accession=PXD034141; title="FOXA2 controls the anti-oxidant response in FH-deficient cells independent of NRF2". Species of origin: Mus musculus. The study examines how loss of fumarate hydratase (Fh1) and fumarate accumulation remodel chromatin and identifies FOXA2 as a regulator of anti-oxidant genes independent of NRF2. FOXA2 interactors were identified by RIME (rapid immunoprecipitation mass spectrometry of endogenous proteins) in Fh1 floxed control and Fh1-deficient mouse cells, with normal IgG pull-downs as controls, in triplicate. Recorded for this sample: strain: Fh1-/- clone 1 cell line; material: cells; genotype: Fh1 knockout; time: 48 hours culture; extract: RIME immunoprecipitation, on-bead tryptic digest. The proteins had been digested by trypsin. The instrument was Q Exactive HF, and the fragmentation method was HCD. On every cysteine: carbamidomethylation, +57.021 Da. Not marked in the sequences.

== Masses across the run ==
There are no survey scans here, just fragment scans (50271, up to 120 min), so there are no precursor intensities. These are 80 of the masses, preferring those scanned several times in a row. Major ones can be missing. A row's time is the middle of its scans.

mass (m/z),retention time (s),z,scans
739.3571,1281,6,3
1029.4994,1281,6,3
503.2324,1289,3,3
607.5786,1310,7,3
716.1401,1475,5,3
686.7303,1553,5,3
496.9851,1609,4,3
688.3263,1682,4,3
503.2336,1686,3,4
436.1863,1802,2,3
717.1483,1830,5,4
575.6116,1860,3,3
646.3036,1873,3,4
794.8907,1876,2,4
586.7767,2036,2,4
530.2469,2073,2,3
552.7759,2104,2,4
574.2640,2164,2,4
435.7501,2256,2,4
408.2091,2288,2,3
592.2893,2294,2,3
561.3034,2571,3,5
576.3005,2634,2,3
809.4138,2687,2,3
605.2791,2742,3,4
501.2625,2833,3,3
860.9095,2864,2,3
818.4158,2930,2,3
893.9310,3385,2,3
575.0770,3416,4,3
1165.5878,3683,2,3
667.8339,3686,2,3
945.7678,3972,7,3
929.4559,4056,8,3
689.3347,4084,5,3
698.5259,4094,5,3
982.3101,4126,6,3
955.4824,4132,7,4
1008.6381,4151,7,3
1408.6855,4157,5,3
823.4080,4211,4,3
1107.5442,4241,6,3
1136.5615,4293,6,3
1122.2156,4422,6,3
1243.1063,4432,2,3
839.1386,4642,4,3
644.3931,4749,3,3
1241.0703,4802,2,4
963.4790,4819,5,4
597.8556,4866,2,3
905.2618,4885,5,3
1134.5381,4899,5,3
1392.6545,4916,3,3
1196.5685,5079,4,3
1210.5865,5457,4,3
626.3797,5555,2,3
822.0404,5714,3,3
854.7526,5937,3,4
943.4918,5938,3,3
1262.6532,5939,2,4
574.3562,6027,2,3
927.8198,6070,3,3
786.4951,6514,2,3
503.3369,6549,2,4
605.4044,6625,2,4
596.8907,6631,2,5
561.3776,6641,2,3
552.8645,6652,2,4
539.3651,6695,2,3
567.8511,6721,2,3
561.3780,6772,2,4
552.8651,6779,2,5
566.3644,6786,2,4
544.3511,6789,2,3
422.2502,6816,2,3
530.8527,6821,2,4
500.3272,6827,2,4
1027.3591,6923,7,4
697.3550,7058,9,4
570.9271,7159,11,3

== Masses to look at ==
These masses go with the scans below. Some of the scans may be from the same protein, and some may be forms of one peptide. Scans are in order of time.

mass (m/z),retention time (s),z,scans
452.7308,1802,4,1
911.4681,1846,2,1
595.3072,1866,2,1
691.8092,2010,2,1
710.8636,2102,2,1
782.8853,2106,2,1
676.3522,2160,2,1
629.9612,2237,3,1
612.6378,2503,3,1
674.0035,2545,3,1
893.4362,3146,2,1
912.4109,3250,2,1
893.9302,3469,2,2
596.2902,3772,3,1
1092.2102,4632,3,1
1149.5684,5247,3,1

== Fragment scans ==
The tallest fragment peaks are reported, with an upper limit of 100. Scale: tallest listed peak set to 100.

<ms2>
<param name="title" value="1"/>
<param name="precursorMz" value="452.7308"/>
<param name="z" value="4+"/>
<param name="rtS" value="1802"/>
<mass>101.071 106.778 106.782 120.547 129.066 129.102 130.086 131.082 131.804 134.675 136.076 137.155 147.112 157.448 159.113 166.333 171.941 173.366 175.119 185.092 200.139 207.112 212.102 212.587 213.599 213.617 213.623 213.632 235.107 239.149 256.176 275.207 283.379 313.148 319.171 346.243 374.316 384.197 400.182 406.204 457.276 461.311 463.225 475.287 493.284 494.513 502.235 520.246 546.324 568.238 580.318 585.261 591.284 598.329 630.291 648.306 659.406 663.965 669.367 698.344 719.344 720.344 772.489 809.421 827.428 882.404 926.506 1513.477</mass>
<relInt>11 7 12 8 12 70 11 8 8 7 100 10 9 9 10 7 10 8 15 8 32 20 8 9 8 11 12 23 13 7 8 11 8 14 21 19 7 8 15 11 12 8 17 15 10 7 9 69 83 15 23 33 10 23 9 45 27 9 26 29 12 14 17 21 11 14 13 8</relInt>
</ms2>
Rank 1: VRPASSAASVYAGAGGSGSR
Match confidence: very strong, 99%
Assignments:
- internal AG-CO, 101.071
- internal AG, 129.066
- imm Y, 136.076
- y1, 175.119
- internal YA-CO, 207.112
- internal YA, 235.107
- b2-NH3, 239.149
- b2, 256.176
- y3, 319.171
- y4, 406.204
- y5, 463.225
- b5-H2O, 493.284
- y6-H2O, 502.235
- y6, 520.246
- b6-H2O, 580.318
- y7, 591.284
- b6, 598.329
- y8-H2O, 630.291
- y8, 648.306
- b7, 669.367
- y9, 719.344
- b9-H2O, 809.421
- b9, 827.428
- y10, 882.404
- b10, 926.506

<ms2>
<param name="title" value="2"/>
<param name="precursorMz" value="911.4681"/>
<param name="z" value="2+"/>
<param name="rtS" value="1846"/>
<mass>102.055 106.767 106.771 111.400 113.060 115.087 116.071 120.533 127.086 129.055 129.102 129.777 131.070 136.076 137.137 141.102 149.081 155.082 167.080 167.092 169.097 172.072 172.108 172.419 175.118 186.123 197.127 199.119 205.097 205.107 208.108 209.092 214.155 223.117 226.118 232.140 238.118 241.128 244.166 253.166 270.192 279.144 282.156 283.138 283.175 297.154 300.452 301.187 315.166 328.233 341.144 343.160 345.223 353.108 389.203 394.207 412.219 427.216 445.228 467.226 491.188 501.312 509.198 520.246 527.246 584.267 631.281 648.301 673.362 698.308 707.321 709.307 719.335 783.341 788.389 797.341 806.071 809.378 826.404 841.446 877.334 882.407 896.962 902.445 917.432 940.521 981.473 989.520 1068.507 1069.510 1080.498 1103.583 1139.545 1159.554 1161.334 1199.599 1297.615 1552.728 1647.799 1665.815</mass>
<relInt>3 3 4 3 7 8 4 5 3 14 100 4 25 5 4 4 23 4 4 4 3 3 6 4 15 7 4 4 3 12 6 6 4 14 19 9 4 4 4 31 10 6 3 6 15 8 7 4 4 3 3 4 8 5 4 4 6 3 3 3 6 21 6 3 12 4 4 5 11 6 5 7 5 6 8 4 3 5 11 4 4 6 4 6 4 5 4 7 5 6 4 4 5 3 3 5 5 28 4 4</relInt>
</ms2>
Relative to scan 1, this peptide measures about 14.03 Da heavier. The peaks in common include that scan's y1, y6, y8, y9 and y10. Moved by the same mass: that scan's b9 to 841.446, b10 to 940.521.
Rank 1: VR(me)PASSAASVYAGAGGSGSR
Match confidence: strong, 90%
Assignments:
- imm Y, 136.076
- y1, 175.118
- b2-NH3, 253.166
- b2, 270.192
- internal PASS, 343.160
- y6, 520.246
- y8-NH3, 631.281
- y8, 648.301
- y9, 719.335
- b9, 841.446
- y10, 882.407
- precursor-H2O++, 902.445
- b10, 940.521
- y11, 981.473
- y12, 1068.507
- y12 isotope, 1069.510
- b11, 1103.583
- y13, 1139.545
- y15, 1297.615
- y18, 1552.728
- b19, 1647.799

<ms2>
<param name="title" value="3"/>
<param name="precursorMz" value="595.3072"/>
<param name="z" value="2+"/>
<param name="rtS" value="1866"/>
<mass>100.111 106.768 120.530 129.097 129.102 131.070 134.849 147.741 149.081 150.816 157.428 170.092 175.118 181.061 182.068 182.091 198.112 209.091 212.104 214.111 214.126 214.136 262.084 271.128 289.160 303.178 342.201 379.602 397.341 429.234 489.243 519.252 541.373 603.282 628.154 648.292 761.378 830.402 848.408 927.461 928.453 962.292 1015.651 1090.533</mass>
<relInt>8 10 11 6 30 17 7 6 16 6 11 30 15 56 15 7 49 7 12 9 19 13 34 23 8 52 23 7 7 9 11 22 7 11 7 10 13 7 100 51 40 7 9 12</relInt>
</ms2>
Rank 1: VK(glut)SLETENR
Match confidence: strong, 90%
Assignments:
- y1, 175.118
- y2, 289.160
- b2, 342.201
- b3, 429.234
- y4, 519.252
- y5, 648.292
- y6, 761.378
- y7-H2O, 830.402
- y7, 848.408
- y8, 1090.533

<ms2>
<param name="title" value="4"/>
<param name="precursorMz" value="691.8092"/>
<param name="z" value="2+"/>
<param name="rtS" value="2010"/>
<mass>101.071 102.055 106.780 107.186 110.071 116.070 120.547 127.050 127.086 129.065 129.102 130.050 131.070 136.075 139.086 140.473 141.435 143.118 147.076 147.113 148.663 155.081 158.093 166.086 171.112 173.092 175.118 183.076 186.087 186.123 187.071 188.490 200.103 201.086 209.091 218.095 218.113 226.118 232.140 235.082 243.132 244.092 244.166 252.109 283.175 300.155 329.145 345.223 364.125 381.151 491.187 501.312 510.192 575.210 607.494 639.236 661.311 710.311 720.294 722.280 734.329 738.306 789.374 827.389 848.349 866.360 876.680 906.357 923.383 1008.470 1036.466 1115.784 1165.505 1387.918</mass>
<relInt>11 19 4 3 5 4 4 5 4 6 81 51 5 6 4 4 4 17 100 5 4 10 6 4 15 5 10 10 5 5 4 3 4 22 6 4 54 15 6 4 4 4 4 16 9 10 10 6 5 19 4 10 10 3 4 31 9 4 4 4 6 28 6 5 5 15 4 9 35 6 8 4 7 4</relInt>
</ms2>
Rank 1: NHEEEVQGLEAQ
Match confidence: very strong, 99%
Assignments:
- imm Q, 101.071
- imm E, 102.055
- imm H, 110.071
- y1-H2O, 129.065
- y1-NH3, 130.050
- internal GL-CO, 143.118
- y1, 147.076
- internal QG-CO, 158.093
- internal GL, 171.112
- internal QG, 186.087
- y2-H2O, 200.103
- y2-NH3, 201.086
- y2, 218.113
- b2-NH3, 235.082
- internal LE, 243.132
- b2, 252.109
- internal GLE, 300.155
- y3-H2O, 329.145
- b3-NH3, 364.125
- b3, 381.151
- b4, 510.192
- b5, 639.236
- a6, 710.311
- b6-H2O, 720.294
- b6, 738.306
- b7-H2O, 848.349
- b7, 866.360
- b8-NH3, 906.357
- b8, 923.383
- a9, 1008.470
- b9, 1036.466
- b10, 1165.505

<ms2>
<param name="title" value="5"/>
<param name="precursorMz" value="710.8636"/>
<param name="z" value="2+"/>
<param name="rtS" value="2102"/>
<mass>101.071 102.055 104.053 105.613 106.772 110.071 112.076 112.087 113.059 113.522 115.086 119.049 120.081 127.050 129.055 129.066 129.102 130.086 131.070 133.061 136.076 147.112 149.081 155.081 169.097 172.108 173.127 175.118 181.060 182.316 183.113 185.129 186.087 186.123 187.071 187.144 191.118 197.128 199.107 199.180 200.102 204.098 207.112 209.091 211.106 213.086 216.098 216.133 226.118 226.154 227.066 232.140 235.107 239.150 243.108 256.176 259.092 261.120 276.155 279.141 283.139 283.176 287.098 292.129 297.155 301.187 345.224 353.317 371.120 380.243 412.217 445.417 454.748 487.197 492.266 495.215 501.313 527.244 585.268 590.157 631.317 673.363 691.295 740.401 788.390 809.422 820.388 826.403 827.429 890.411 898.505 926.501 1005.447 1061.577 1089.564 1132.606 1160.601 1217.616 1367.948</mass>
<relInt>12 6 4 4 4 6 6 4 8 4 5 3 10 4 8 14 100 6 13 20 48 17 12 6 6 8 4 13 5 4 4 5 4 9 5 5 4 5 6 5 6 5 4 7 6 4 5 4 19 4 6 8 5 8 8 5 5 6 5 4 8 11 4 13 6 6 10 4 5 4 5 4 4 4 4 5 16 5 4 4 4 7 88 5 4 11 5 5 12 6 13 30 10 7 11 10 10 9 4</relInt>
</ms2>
Against scan 1, the neutral mass is about 387.18 Da lighter. The peaks in common include scan 1's b2, b9 and b10. Shifted by that mass: scan 1's y6 to 133.061 (y2 here), y7 to 204.098 (y3 here), y8 to 261.120 (y4 here), y10 to 495.215 (y6 here).
Rank 1: VRPASSAASVYAGAGG
Match confidence: very strong, 99%
Assignments:
- imm R-NH3, 112.087
- y2, 133.061
- imm Y, 136.076
- y3-H2O, 186.087
- internal AGA, 200.102
- y3, 204.098
- b2-NH3, 239.150
- y4-H2O, 243.108
- b2, 256.176
- y4, 261.120
- internal YAG, 292.129
- b10-H2O++, 454.748
- y6, 495.215
- b8, 740.401
- b9-H2O, 809.422
- b9, 827.429
- a10, 898.505
- b10, 926.501
- b11, 1089.564
- a12, 1132.606
- b12, 1160.601
- b13, 1217.616

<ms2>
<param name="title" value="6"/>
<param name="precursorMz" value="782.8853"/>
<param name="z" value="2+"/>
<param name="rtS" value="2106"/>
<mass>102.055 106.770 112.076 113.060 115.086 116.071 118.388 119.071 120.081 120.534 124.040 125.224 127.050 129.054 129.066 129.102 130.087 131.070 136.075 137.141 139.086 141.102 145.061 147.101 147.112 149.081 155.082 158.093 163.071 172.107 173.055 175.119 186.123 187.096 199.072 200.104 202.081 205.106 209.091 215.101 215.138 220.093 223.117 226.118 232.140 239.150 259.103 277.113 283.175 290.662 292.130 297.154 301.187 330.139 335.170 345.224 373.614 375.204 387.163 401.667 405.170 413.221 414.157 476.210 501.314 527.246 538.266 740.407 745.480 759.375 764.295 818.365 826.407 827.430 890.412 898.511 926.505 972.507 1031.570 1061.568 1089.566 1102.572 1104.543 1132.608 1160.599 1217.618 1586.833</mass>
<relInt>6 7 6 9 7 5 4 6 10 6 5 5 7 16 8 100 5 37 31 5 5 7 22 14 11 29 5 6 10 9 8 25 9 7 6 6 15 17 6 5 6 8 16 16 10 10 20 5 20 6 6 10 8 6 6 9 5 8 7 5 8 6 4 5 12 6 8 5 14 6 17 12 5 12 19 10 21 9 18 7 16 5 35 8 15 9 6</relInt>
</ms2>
Relative to scan 5, this peptide measures about 144.04 Da heavier. Shared peaks include scan 5's b8, b9, b10, b11, b12 and b13. Shifted by that mass: scan 5's y4 to 405.170 (y6 here).
Rank 1: VRPASSAASVYAGAGGSG
Match confidence: very strong, 99%
Assignments:
- imm Y, 136.075
- y2-H2O, 145.061
- y2, 163.071
- internal AGA, 200.104
- y3-H2O, 202.081
- y3, 220.093
- b2-NH3, 239.150
- y4-H2O, 259.103
- y4, 277.113
- internal YAG, 292.130
- y5-H2O, 330.139
- y6-H2O, 387.163
- y6, 405.170
- y7, 476.210
- b8, 740.407
- b9, 827.430
- a10, 898.511
- b10, 926.505
- a11, 1061.568
- b11, 1089.566
- a12, 1132.608
- b12, 1160.599
- b13, 1217.618

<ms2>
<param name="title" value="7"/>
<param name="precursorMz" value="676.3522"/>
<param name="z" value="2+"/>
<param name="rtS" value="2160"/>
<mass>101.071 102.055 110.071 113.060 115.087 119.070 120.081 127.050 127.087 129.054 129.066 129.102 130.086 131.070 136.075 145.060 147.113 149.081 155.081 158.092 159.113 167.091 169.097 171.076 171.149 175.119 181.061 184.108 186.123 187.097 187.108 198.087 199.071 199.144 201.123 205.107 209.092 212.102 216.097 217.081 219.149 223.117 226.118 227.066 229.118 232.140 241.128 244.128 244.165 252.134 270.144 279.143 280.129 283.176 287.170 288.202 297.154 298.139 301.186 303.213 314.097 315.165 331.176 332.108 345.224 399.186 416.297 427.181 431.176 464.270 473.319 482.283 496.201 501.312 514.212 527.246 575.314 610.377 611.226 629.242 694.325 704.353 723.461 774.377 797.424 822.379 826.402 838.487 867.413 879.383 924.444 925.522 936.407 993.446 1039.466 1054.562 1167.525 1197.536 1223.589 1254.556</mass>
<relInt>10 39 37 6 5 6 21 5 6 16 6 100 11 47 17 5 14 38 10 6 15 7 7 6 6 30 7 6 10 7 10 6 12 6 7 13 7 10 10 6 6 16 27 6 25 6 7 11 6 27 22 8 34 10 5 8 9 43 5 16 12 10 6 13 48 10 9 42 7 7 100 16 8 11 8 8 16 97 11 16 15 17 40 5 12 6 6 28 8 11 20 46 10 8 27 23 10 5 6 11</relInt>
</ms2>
Rank 1: (pyro)-QSVESDIHGLRK
Match confidence: very strong, 99%
Assignments:
- imm Q, 101.071
- imm E, 102.055
- imm H, 110.071
- y1-H2O, 129.102
- y1-NH3, 130.086
- y1, 147.113
- a2, 171.076
- b2-H2O, 181.061
- b2, 199.071
- a3, 270.144
- b3-H2O, 280.129
- b3, 298.139
- y2, 303.213
- internal ESD-H2O, 314.097
- internal ESD, 332.108
- a4, 399.186
- y3, 416.297
- b4, 427.181
- internal VESD, 431.176
- internal HGLR, 464.270
- y4, 473.319
- b5-H2O, 496.201
- b5, 514.212
- y5, 610.377
- b6-H2O, 611.226
- b6, 629.242
- y6, 723.461
- y7, 838.487
- b8, 879.383
- y8, 925.522
- b9, 936.407
- y9, 1054.562
Likely interfering peptide: VSGADGYETEGIR [z=2] - y1 175.119, b2 187.108, b3 244.128, y2 288.202, b4 315.165, y3 345.224, y5 575.314, y6 704.353, y7 867.413, y8 924.444, y9 1039.466, y11 1167.525, y12 1254.556

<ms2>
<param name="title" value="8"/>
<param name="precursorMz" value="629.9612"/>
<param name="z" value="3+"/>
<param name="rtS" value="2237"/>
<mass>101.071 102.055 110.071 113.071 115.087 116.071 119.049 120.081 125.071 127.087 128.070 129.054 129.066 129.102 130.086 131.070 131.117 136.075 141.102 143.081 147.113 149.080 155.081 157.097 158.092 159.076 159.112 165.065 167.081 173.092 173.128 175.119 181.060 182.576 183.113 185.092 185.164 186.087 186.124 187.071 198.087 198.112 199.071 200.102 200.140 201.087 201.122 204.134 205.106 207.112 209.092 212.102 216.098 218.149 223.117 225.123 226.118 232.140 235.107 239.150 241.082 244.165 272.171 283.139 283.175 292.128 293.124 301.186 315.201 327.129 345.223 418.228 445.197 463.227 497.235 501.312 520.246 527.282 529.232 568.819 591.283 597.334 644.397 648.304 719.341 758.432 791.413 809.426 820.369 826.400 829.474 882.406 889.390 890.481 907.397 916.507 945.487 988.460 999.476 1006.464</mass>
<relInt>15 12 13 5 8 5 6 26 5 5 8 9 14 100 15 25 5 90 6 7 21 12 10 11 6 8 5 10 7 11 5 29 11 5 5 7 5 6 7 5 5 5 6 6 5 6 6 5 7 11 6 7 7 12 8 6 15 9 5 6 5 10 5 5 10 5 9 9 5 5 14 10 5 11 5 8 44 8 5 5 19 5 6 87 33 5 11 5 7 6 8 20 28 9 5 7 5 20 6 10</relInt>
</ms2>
Rank 1: VRPAS(ph)SAASVYAGAGGSGSR
Match confidence: weak, 45%
Also possible: VRPASS(ph)AASVYAGAGGSGSR (weak, 40%)
Assignments under the best match:
- imm Y, 136.075
- y1-NH3, 158.092
- y1, 175.119
- internal GAG, 186.087
- internal AGA, 200.102
- b2-NH3, 239.150
- internal YAG, 292.128
- b9-H2O++, 445.197
- y5, 463.227
- y6, 520.246
- y7, 591.283
- y8, 648.304
- y9, 719.341
- b9-H3PO4, 809.426
- b8, 820.369
- y10, 882.406
- b9-H2O, 889.390
- b9, 907.397
- b10-H2O, 988.460
- b10, 1006.464

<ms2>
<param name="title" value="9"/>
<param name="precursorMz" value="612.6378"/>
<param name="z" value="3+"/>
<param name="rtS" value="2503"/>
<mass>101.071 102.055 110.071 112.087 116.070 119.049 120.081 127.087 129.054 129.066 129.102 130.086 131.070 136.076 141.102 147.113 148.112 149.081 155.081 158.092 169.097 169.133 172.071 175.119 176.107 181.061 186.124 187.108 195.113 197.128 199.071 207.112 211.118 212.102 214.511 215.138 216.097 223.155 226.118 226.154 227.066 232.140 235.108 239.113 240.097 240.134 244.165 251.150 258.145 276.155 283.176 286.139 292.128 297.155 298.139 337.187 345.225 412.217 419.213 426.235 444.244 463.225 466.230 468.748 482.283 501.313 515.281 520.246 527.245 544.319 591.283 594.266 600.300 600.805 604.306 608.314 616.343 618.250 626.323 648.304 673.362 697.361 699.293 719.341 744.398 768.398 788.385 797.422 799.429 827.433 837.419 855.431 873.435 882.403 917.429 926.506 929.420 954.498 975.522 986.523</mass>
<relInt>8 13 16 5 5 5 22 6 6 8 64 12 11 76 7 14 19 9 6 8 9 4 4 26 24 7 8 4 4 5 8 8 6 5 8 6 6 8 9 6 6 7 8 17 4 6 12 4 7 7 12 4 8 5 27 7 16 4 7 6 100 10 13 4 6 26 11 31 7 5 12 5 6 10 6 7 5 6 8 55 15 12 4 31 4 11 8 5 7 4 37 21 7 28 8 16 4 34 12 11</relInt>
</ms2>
Rank 1: (fo)-VRPASSAASVYAGAGGSGSR
Match confidence: very weak, 35%
Also possible: VRPAS(fo)SAASVYAGAGGSGSR (very weak, 20%); VRPASS(fo)AASVYAGAGGSGSR (very weak, 20%)
Assignments under the best match:
- imm R-NH3, 112.087
- imm Y, 136.076
- y1-NH3, 158.092
- y1, 175.119
- internal ASV-H2O, 240.134
- internal ASV, 258.145
- internal YAG, 292.128
- b9-H2O++, 419.213
- y5, 463.225
- b10-H2O++, 468.748
- y6, 520.246
- y7, 591.283
- b6-H2O, 608.314
- b6, 626.323
- y8, 648.304
- b7, 697.361
- y9, 719.341
- b8, 768.398
- a9, 827.433
- b9-H2O, 837.419
- b9, 855.431
- y10, 882.403
- a10, 926.506
- b10, 954.498

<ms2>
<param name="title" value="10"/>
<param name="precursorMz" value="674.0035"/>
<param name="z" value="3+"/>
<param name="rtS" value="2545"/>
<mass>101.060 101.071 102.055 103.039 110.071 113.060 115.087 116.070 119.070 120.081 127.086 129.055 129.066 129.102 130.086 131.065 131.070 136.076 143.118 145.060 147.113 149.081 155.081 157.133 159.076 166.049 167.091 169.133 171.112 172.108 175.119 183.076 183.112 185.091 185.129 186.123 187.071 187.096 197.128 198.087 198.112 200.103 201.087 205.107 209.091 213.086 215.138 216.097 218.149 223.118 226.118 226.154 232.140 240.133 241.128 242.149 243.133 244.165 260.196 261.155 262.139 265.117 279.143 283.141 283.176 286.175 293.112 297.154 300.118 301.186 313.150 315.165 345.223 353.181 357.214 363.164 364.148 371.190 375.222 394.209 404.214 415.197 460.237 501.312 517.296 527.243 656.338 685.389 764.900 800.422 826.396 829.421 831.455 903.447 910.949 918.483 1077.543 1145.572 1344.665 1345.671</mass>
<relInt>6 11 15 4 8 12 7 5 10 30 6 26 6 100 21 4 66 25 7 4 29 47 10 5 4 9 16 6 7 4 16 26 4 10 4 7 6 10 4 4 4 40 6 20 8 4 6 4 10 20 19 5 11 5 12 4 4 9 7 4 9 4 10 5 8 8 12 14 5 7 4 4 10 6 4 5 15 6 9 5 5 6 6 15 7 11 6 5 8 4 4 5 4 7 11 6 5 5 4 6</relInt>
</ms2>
Rank 1: AQYEALAQK(glut)NREELDK
Match confidence: strong, 85%
Assignments:
- imm Q, 101.071
- imm E, 102.055
- y1-H2O, 129.102
- y1-NH3, 130.086
- imm Y, 136.076
- y1, 147.113
- a2, 172.108
- b2-NH3, 183.076
- b2, 200.103
- y2, 262.139
- y3-H2O, 357.214
- b3, 363.164
- y3, 375.222
- y12++, 764.900
- y13++, 829.421
- y7, 903.447
- y14++, 910.949
- y8, 1145.572
- y10, 1344.665
- y10 isotope, 1345.671

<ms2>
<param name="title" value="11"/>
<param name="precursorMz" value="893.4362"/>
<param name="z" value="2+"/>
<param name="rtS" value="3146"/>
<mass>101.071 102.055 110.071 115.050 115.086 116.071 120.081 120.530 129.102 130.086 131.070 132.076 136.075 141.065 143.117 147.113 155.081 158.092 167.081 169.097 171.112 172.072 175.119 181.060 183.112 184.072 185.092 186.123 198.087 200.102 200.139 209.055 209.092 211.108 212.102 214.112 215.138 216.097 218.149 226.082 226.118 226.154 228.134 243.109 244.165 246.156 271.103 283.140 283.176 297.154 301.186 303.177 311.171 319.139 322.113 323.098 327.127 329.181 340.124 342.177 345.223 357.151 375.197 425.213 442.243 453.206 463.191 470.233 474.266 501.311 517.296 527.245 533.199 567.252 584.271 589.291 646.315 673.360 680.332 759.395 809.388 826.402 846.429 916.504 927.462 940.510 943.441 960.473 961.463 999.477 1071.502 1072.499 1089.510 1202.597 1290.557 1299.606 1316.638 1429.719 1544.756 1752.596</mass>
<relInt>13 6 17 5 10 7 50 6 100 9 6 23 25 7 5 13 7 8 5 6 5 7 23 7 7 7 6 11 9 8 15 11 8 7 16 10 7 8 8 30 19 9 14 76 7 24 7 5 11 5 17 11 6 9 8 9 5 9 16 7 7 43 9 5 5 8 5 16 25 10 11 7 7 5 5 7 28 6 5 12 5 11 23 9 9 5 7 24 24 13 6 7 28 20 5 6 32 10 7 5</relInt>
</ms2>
Rank 1: NQNINLENSLGDVEAR
Match confidence: very strong, 99%
Assignments:
- imm Q, 101.071
- imm E, 102.055
- internal LG-CO, 143.117
- y1-NH3, 158.092
- internal LG, 171.112
- y1, 175.119
- internal NI-CO, 200.139
- b2-NH3, 226.082
- internal NI, 228.134
- b2, 243.109
- y2, 246.156
- b3-NH3, 340.124
- internal NIN, 342.177
- b3, 357.151
- y3, 375.197
- b4-NH3, 453.206
- b4, 470.233
- y4, 474.266
- b5-NH3, 567.252
- b5, 584.271
- y5, 589.291
- y6, 646.315
- b6-NH3, 680.332
- y7, 759.395
- b7, 826.402
- y8, 846.429
- y9-NH3, 943.441
- y9, 960.473
- y10-H2O, 1071.502
- y10-NH3, 1072.499
- y10, 1089.510
- y11, 1202.597
- y12-NH3, 1299.606
- y12, 1316.638
- y13, 1429.719

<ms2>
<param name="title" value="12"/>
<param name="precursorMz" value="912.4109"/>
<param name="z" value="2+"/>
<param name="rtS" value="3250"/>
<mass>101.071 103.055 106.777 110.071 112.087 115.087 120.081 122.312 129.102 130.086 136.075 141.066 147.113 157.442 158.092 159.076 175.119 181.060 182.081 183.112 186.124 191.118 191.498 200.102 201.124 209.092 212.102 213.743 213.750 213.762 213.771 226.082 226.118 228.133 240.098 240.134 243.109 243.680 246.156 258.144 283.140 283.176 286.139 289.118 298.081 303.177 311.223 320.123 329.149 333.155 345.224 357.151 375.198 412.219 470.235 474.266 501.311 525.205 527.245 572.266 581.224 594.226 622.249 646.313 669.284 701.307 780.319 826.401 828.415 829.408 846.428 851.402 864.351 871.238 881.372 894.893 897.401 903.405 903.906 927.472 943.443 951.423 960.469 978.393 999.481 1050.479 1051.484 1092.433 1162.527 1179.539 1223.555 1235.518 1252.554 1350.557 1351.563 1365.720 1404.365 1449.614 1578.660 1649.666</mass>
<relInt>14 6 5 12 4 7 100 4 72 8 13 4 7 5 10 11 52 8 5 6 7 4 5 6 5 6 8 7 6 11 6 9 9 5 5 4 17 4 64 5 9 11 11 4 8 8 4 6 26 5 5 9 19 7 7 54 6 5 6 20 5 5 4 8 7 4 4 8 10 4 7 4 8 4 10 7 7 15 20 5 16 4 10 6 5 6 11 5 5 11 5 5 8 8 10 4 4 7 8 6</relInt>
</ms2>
Compared with scan 11, this peptide measures about 37.95 Da heavier. Shared peaks include that scan's b4, y1, y2, y3, y4, y6, y8 and y9. Shifted by that mass: that scan's b7 to 864.351.
Rank 1: NQNINLENSLGDVEAR plus a calcium ion in place of two protons (+37.947 Da), site not determined
Match confidence: strong, 90%
Assignments:
- imm Q, 101.071
- imm R-NH3, 112.087
- y1-NH3, 158.092
- y1, 175.119
- b2-NH3, 226.082
- internal SLG-H2O, 240.134
- b2, 243.109
- y2, 246.156
- internal SLG, 258.144
- internal LGD, 286.139
- b3, 357.151
- y3, 375.198
- b4, 470.235
- y4, 474.266
- y5-NH3, 572.266
- y6, 646.313
- y12-NH3++, 669.284
- y8-H2O, 828.415
- y8-NH3, 829.408
- y8, 846.428
- b7, 864.351
- precursor-H2O++, 903.405
- precursor-NH3++, 903.906
- y9-NH3, 943.443
- y9, 960.469
- b8, 978.393
- b12, 1350.557
- b12 isotope, 1351.563
- b13, 1449.614
- b14, 1578.660

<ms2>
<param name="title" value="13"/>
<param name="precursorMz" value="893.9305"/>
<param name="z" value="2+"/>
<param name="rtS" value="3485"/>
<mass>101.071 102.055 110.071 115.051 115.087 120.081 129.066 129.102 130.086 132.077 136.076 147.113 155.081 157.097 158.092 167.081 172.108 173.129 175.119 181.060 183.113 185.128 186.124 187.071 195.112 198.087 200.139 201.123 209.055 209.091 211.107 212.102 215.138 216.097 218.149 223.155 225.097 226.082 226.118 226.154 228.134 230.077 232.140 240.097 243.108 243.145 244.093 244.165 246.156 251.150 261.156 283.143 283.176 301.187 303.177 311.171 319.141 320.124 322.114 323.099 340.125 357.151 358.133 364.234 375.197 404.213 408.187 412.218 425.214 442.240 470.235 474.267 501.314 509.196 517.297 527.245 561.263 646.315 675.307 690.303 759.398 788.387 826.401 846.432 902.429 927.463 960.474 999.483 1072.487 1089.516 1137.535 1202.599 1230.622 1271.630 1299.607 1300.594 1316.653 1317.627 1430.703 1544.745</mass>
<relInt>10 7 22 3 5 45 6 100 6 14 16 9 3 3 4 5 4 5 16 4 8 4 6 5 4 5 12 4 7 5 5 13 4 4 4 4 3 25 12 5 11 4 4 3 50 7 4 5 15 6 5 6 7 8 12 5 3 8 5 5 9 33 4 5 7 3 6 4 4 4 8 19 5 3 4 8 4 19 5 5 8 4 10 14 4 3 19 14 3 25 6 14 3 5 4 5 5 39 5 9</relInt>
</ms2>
Relative to scan 11, this peptide measures about 0.99 Da heavier. Shared peaks include that scan's y3, y4, y6, y7, y8, y9, y10 and y11. Shifted by that mass: scan 11's y12 to 1317.627, y13 to 1430.703.
Rank 1: NQNIN(deam)LENSLGDVEAR
Match confidence: very strong, 99%
Assignments:
- imm Q, 101.071
- imm E, 102.055
- y1-NH3, 158.092
- y1, 175.119
- b2-H2O, 225.097
- b2-NH3, 226.082
- b2, 243.108
- y2, 246.156
- b3-NH3, 340.125
- b3, 357.151
- y3, 375.197
- a4, 442.240
- b4, 470.235
- y4, 474.267
- y6, 646.315
- y7, 759.398
- y8, 846.432
- y9, 960.474
- y10-NH3, 1072.487
- y10, 1089.516
- y11, 1202.599
- y12-H2O, 1299.607
- y12-NH3, 1300.594
- y12, 1317.627
- y13, 1430.703
- y14, 1544.745

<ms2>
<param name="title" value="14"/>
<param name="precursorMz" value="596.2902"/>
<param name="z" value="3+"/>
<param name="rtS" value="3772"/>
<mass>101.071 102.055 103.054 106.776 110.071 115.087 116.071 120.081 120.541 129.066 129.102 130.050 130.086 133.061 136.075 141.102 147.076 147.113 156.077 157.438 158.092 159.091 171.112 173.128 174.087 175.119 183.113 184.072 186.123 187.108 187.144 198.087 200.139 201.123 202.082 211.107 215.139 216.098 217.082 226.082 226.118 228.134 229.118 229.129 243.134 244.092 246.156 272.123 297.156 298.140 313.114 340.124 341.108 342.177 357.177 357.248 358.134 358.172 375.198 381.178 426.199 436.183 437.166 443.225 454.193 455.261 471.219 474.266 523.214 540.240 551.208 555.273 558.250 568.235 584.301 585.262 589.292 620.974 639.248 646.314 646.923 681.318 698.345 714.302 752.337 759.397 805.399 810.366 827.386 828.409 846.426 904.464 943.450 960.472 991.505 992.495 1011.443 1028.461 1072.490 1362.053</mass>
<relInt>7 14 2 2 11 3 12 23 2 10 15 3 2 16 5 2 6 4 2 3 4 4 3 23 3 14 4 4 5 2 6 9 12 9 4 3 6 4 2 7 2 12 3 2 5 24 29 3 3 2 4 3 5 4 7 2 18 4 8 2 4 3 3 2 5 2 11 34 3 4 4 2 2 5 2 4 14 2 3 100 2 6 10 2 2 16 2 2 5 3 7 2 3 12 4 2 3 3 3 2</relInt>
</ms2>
The same neutral mass as scan 13, in a different charge state, but 5 min later. A modification may sit on another residue here, which would move the fragments between the two sites. The peaks in common include scan 13's y1, y2, y3, y4, y6, y7, y8 and y9.
Rank 1: N(deam)QNINLENSLGDVEAR
Match confidence: weak, 55%
Also possible: NQ(deam)NINLENSLGDVEAR (very weak, 35%); NQN(deam)INLENSLGDVEAR (very weak, 10%)
Assignments under the best match:
- imm Q, 101.071
- imm E, 102.055
- y1-NH3, 158.092
- internal LG, 171.112
- internal SL-CO, 173.128
- internal NS-CO, 174.087
- y1, 175.119
- internal SL-H2O, 183.113
- internal NS-H2O, 184.072
- internal NI-CO, 200.139
- internal SL, 201.123
- internal NS, 202.082
- internal VE-H2O, 211.107
- internal LE-CO, 215.139
- a2, 216.098
- b2-H2O, 226.082
- internal NI, 228.134
- internal VE, 229.118
- y2-NH3, 229.129
- internal LE, 243.134
- b2, 244.092
- y2, 246.156
- internal GDV, 272.123
- b3-H2O, 340.124
- b3-NH3, 341.108
- internal NIN, 342.177
- internal NLE, 357.177
- b3, 358.134
- y3-NH3, 358.172
- y3, 375.198
- a4, 443.225
- b4-NH3, 454.193
- internal NINL, 455.261
- b4, 471.219
- y4, 474.266
- b5-NH3, 568.235
- b5, 585.262
- y5, 589.292
- y6, 646.314
- b6-NH3, 681.318
- b6, 698.345
- y7, 759.397
- b7-NH3, 810.366
- b7, 827.386
- y8, 846.426
- y9-NH3, 943.450
- y9, 960.472
- b9-NH3, 1011.443
- b9, 1028.461
- y10-NH3, 1072.490

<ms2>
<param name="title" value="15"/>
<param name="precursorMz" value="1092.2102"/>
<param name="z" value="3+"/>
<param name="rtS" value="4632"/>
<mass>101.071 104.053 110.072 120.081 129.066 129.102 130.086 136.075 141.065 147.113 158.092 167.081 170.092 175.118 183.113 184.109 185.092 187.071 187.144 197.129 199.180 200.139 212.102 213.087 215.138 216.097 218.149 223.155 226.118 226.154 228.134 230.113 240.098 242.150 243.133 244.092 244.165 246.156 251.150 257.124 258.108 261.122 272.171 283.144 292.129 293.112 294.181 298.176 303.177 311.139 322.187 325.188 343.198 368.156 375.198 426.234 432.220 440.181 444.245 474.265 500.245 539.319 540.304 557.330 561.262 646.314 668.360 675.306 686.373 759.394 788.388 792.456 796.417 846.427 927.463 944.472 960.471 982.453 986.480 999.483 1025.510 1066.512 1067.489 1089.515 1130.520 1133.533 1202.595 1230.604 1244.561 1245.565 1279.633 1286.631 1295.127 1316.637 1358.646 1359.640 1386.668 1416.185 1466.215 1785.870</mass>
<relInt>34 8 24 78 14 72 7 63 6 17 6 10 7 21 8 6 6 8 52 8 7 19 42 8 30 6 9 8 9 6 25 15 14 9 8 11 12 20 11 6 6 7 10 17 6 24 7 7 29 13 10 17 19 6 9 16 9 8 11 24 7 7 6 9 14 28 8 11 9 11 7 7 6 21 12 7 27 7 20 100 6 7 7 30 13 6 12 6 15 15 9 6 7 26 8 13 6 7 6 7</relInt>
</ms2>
Rank 1: TLQTLEIDLDSMKNQN(deam)INLENSLGDVEAR
Match confidence: very weak, 10%
Also possible: TLQTLEIDLDSMKN(deam)QNINLENSLGDVEAR (very weak, 10%); TLQTLEIDLDSMKNQNINLENSLGDVEAR at M+1 (very weak, 10%)
Assignments under the best match:
- imm Q, 101.071
- imm M, 104.053
- y1-NH3, 158.092
- y1, 175.118
- a2, 187.144
- b2-H2O, 197.129
- b2, 215.138
- y2, 246.156
- b3-H2O, 325.188
- b3, 343.198
- y3, 375.198
- b4-H2O, 426.234
- b4, 444.245
- y4, 474.265
- b5-H2O, 539.319
- b5-NH3, 540.304
- b5, 557.330
- y6, 646.314
- b6-H2O, 668.360
- b6, 686.373
- y7, 759.394
- y8, 846.427
- y9, 960.471
- y10, 1089.515
- y11, 1202.595
- y23++, 1295.127
- y12, 1316.637
- y24++, 1359.640
- y25++, 1416.185

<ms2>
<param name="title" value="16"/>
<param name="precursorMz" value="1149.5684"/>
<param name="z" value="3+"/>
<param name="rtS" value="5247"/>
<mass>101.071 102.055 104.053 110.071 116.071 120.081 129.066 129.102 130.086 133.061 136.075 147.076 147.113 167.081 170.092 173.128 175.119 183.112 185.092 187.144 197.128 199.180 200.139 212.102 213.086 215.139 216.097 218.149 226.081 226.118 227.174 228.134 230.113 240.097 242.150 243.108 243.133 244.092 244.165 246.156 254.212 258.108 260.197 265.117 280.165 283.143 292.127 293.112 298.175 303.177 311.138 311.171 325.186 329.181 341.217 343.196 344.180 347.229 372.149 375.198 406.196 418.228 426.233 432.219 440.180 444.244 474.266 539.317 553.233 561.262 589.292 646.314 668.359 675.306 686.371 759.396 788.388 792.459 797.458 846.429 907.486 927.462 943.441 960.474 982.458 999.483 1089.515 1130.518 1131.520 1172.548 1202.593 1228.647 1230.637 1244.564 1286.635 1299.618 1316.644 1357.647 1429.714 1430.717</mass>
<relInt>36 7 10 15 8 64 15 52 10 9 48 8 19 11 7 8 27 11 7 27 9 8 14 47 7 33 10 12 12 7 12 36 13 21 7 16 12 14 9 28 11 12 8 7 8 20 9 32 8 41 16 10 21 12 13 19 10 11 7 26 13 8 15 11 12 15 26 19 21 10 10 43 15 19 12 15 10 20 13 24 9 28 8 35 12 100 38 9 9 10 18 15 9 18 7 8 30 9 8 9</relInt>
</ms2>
Rank 1: RTLQTLEIDLDSM(ox)KN(deam)QNINLENSLGDVEAR
Match confidence: very weak, 35%
Also possible: RTLQTLEIDLDSM(ox)KNQN(deam)INLENSLGDVEAR (very weak, 25%); RTLQTLEIDLDSM(ox)KNQNINLENSLGDVEAR at M+1 (very weak, 10%); RTLQTLEIDLDSM(ox)KNQ(deam)NINLENSLGDVEAR (very weak, 5%)
Assignments under the best match:
- imm Q, 101.071
- imm E, 102.055
- imm M, 104.053
- y1, 175.119
- y2, 246.156
- internal TLQ-H2O, 325.186
- internal INL, 341.217
- internal TLQ, 343.196
- internal TLE, 344.180
- y3, 375.198
- internal TLQT, 444.244
- y4, 474.266
- y5, 589.292
- y6, 646.314
- y7, 759.396
- y8, 846.429
- y9-NH3, 943.441
- y9, 960.474
- y10, 1089.515
- y11, 1202.593
- y12-NH3, 1299.618
- y12, 1316.644
- y13, 1429.714
- y13 isotope, 1430.717

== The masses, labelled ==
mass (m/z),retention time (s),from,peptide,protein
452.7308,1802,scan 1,VRPASSAASVYAGAGGSGSR,Krt18 (or a close relative)
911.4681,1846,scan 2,VR(me)PASSAASVYAGAGGSGSR,Krt18 (or a close relative)
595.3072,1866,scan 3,VK(glut)SLETENR,Krt18 (or a close relative)
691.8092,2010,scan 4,NHEEEVQGLEAQ,Krt18 (or a close relative)
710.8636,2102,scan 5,VRPASSAASVYAGAGG,Krt18 (or a close relative)
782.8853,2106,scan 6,VRPASSAASVYAGAGGSG,Krt18 (or a close relative)
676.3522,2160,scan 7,(pyro)-QSVESDIHGLRK,Krt18 (or a close relative)
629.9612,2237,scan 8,VRPAS(ph)SAASVYAGAGGSGSR (site uncertain),Krt18 (or a close relative)
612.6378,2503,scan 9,(fo)-VRPASSAASVYAGAGGSGSR (only a guess),"Krt18 (or a close relative), if the peptide is right"
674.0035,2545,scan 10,AQYEALAQK(glut)NREELDK,Krt18 (or a close relative)
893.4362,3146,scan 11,NQNINLENSLGDVEAR,Krt18 (or a close relative)
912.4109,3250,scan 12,"NQNINLENSLGDVEAR, carrying a calcium ion in place of two protons (+37.947 Da) at an undetermined site",Krt18 (or a close relative)
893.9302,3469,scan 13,NQNIN(deam)LENSLGDVEAR,Krt18 (or a close relative)
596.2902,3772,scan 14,N(deam)QNINLENSLGDVEAR (site uncertain),Krt18 (or a close relative)
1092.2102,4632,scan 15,TLQTLEIDLDSMKNQN(deam)INLENSLGDVEAR (only a guess),"Krt18 (or a close relative), if the peptide is right"
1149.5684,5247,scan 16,RTLQTLEIDLDSM(ox)KN(deam)QNINLENSLGDVEAR (only a guess),"Krt18 (or a close relative), if the peptide is right"

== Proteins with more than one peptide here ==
- Scans 1, 2, 3, 4, 5, 6, 7, 8, 10, 11, 12, 13 and 14: 8 peptides of Keratin, type I cytoskeletal 18 (Krt18, P05784). These scans cover residues 27-46, 90-98, 169-180, 209-220, 247-262 and 308-323 of its 423 residues. Scans 9, 15 and 16 may belong here too.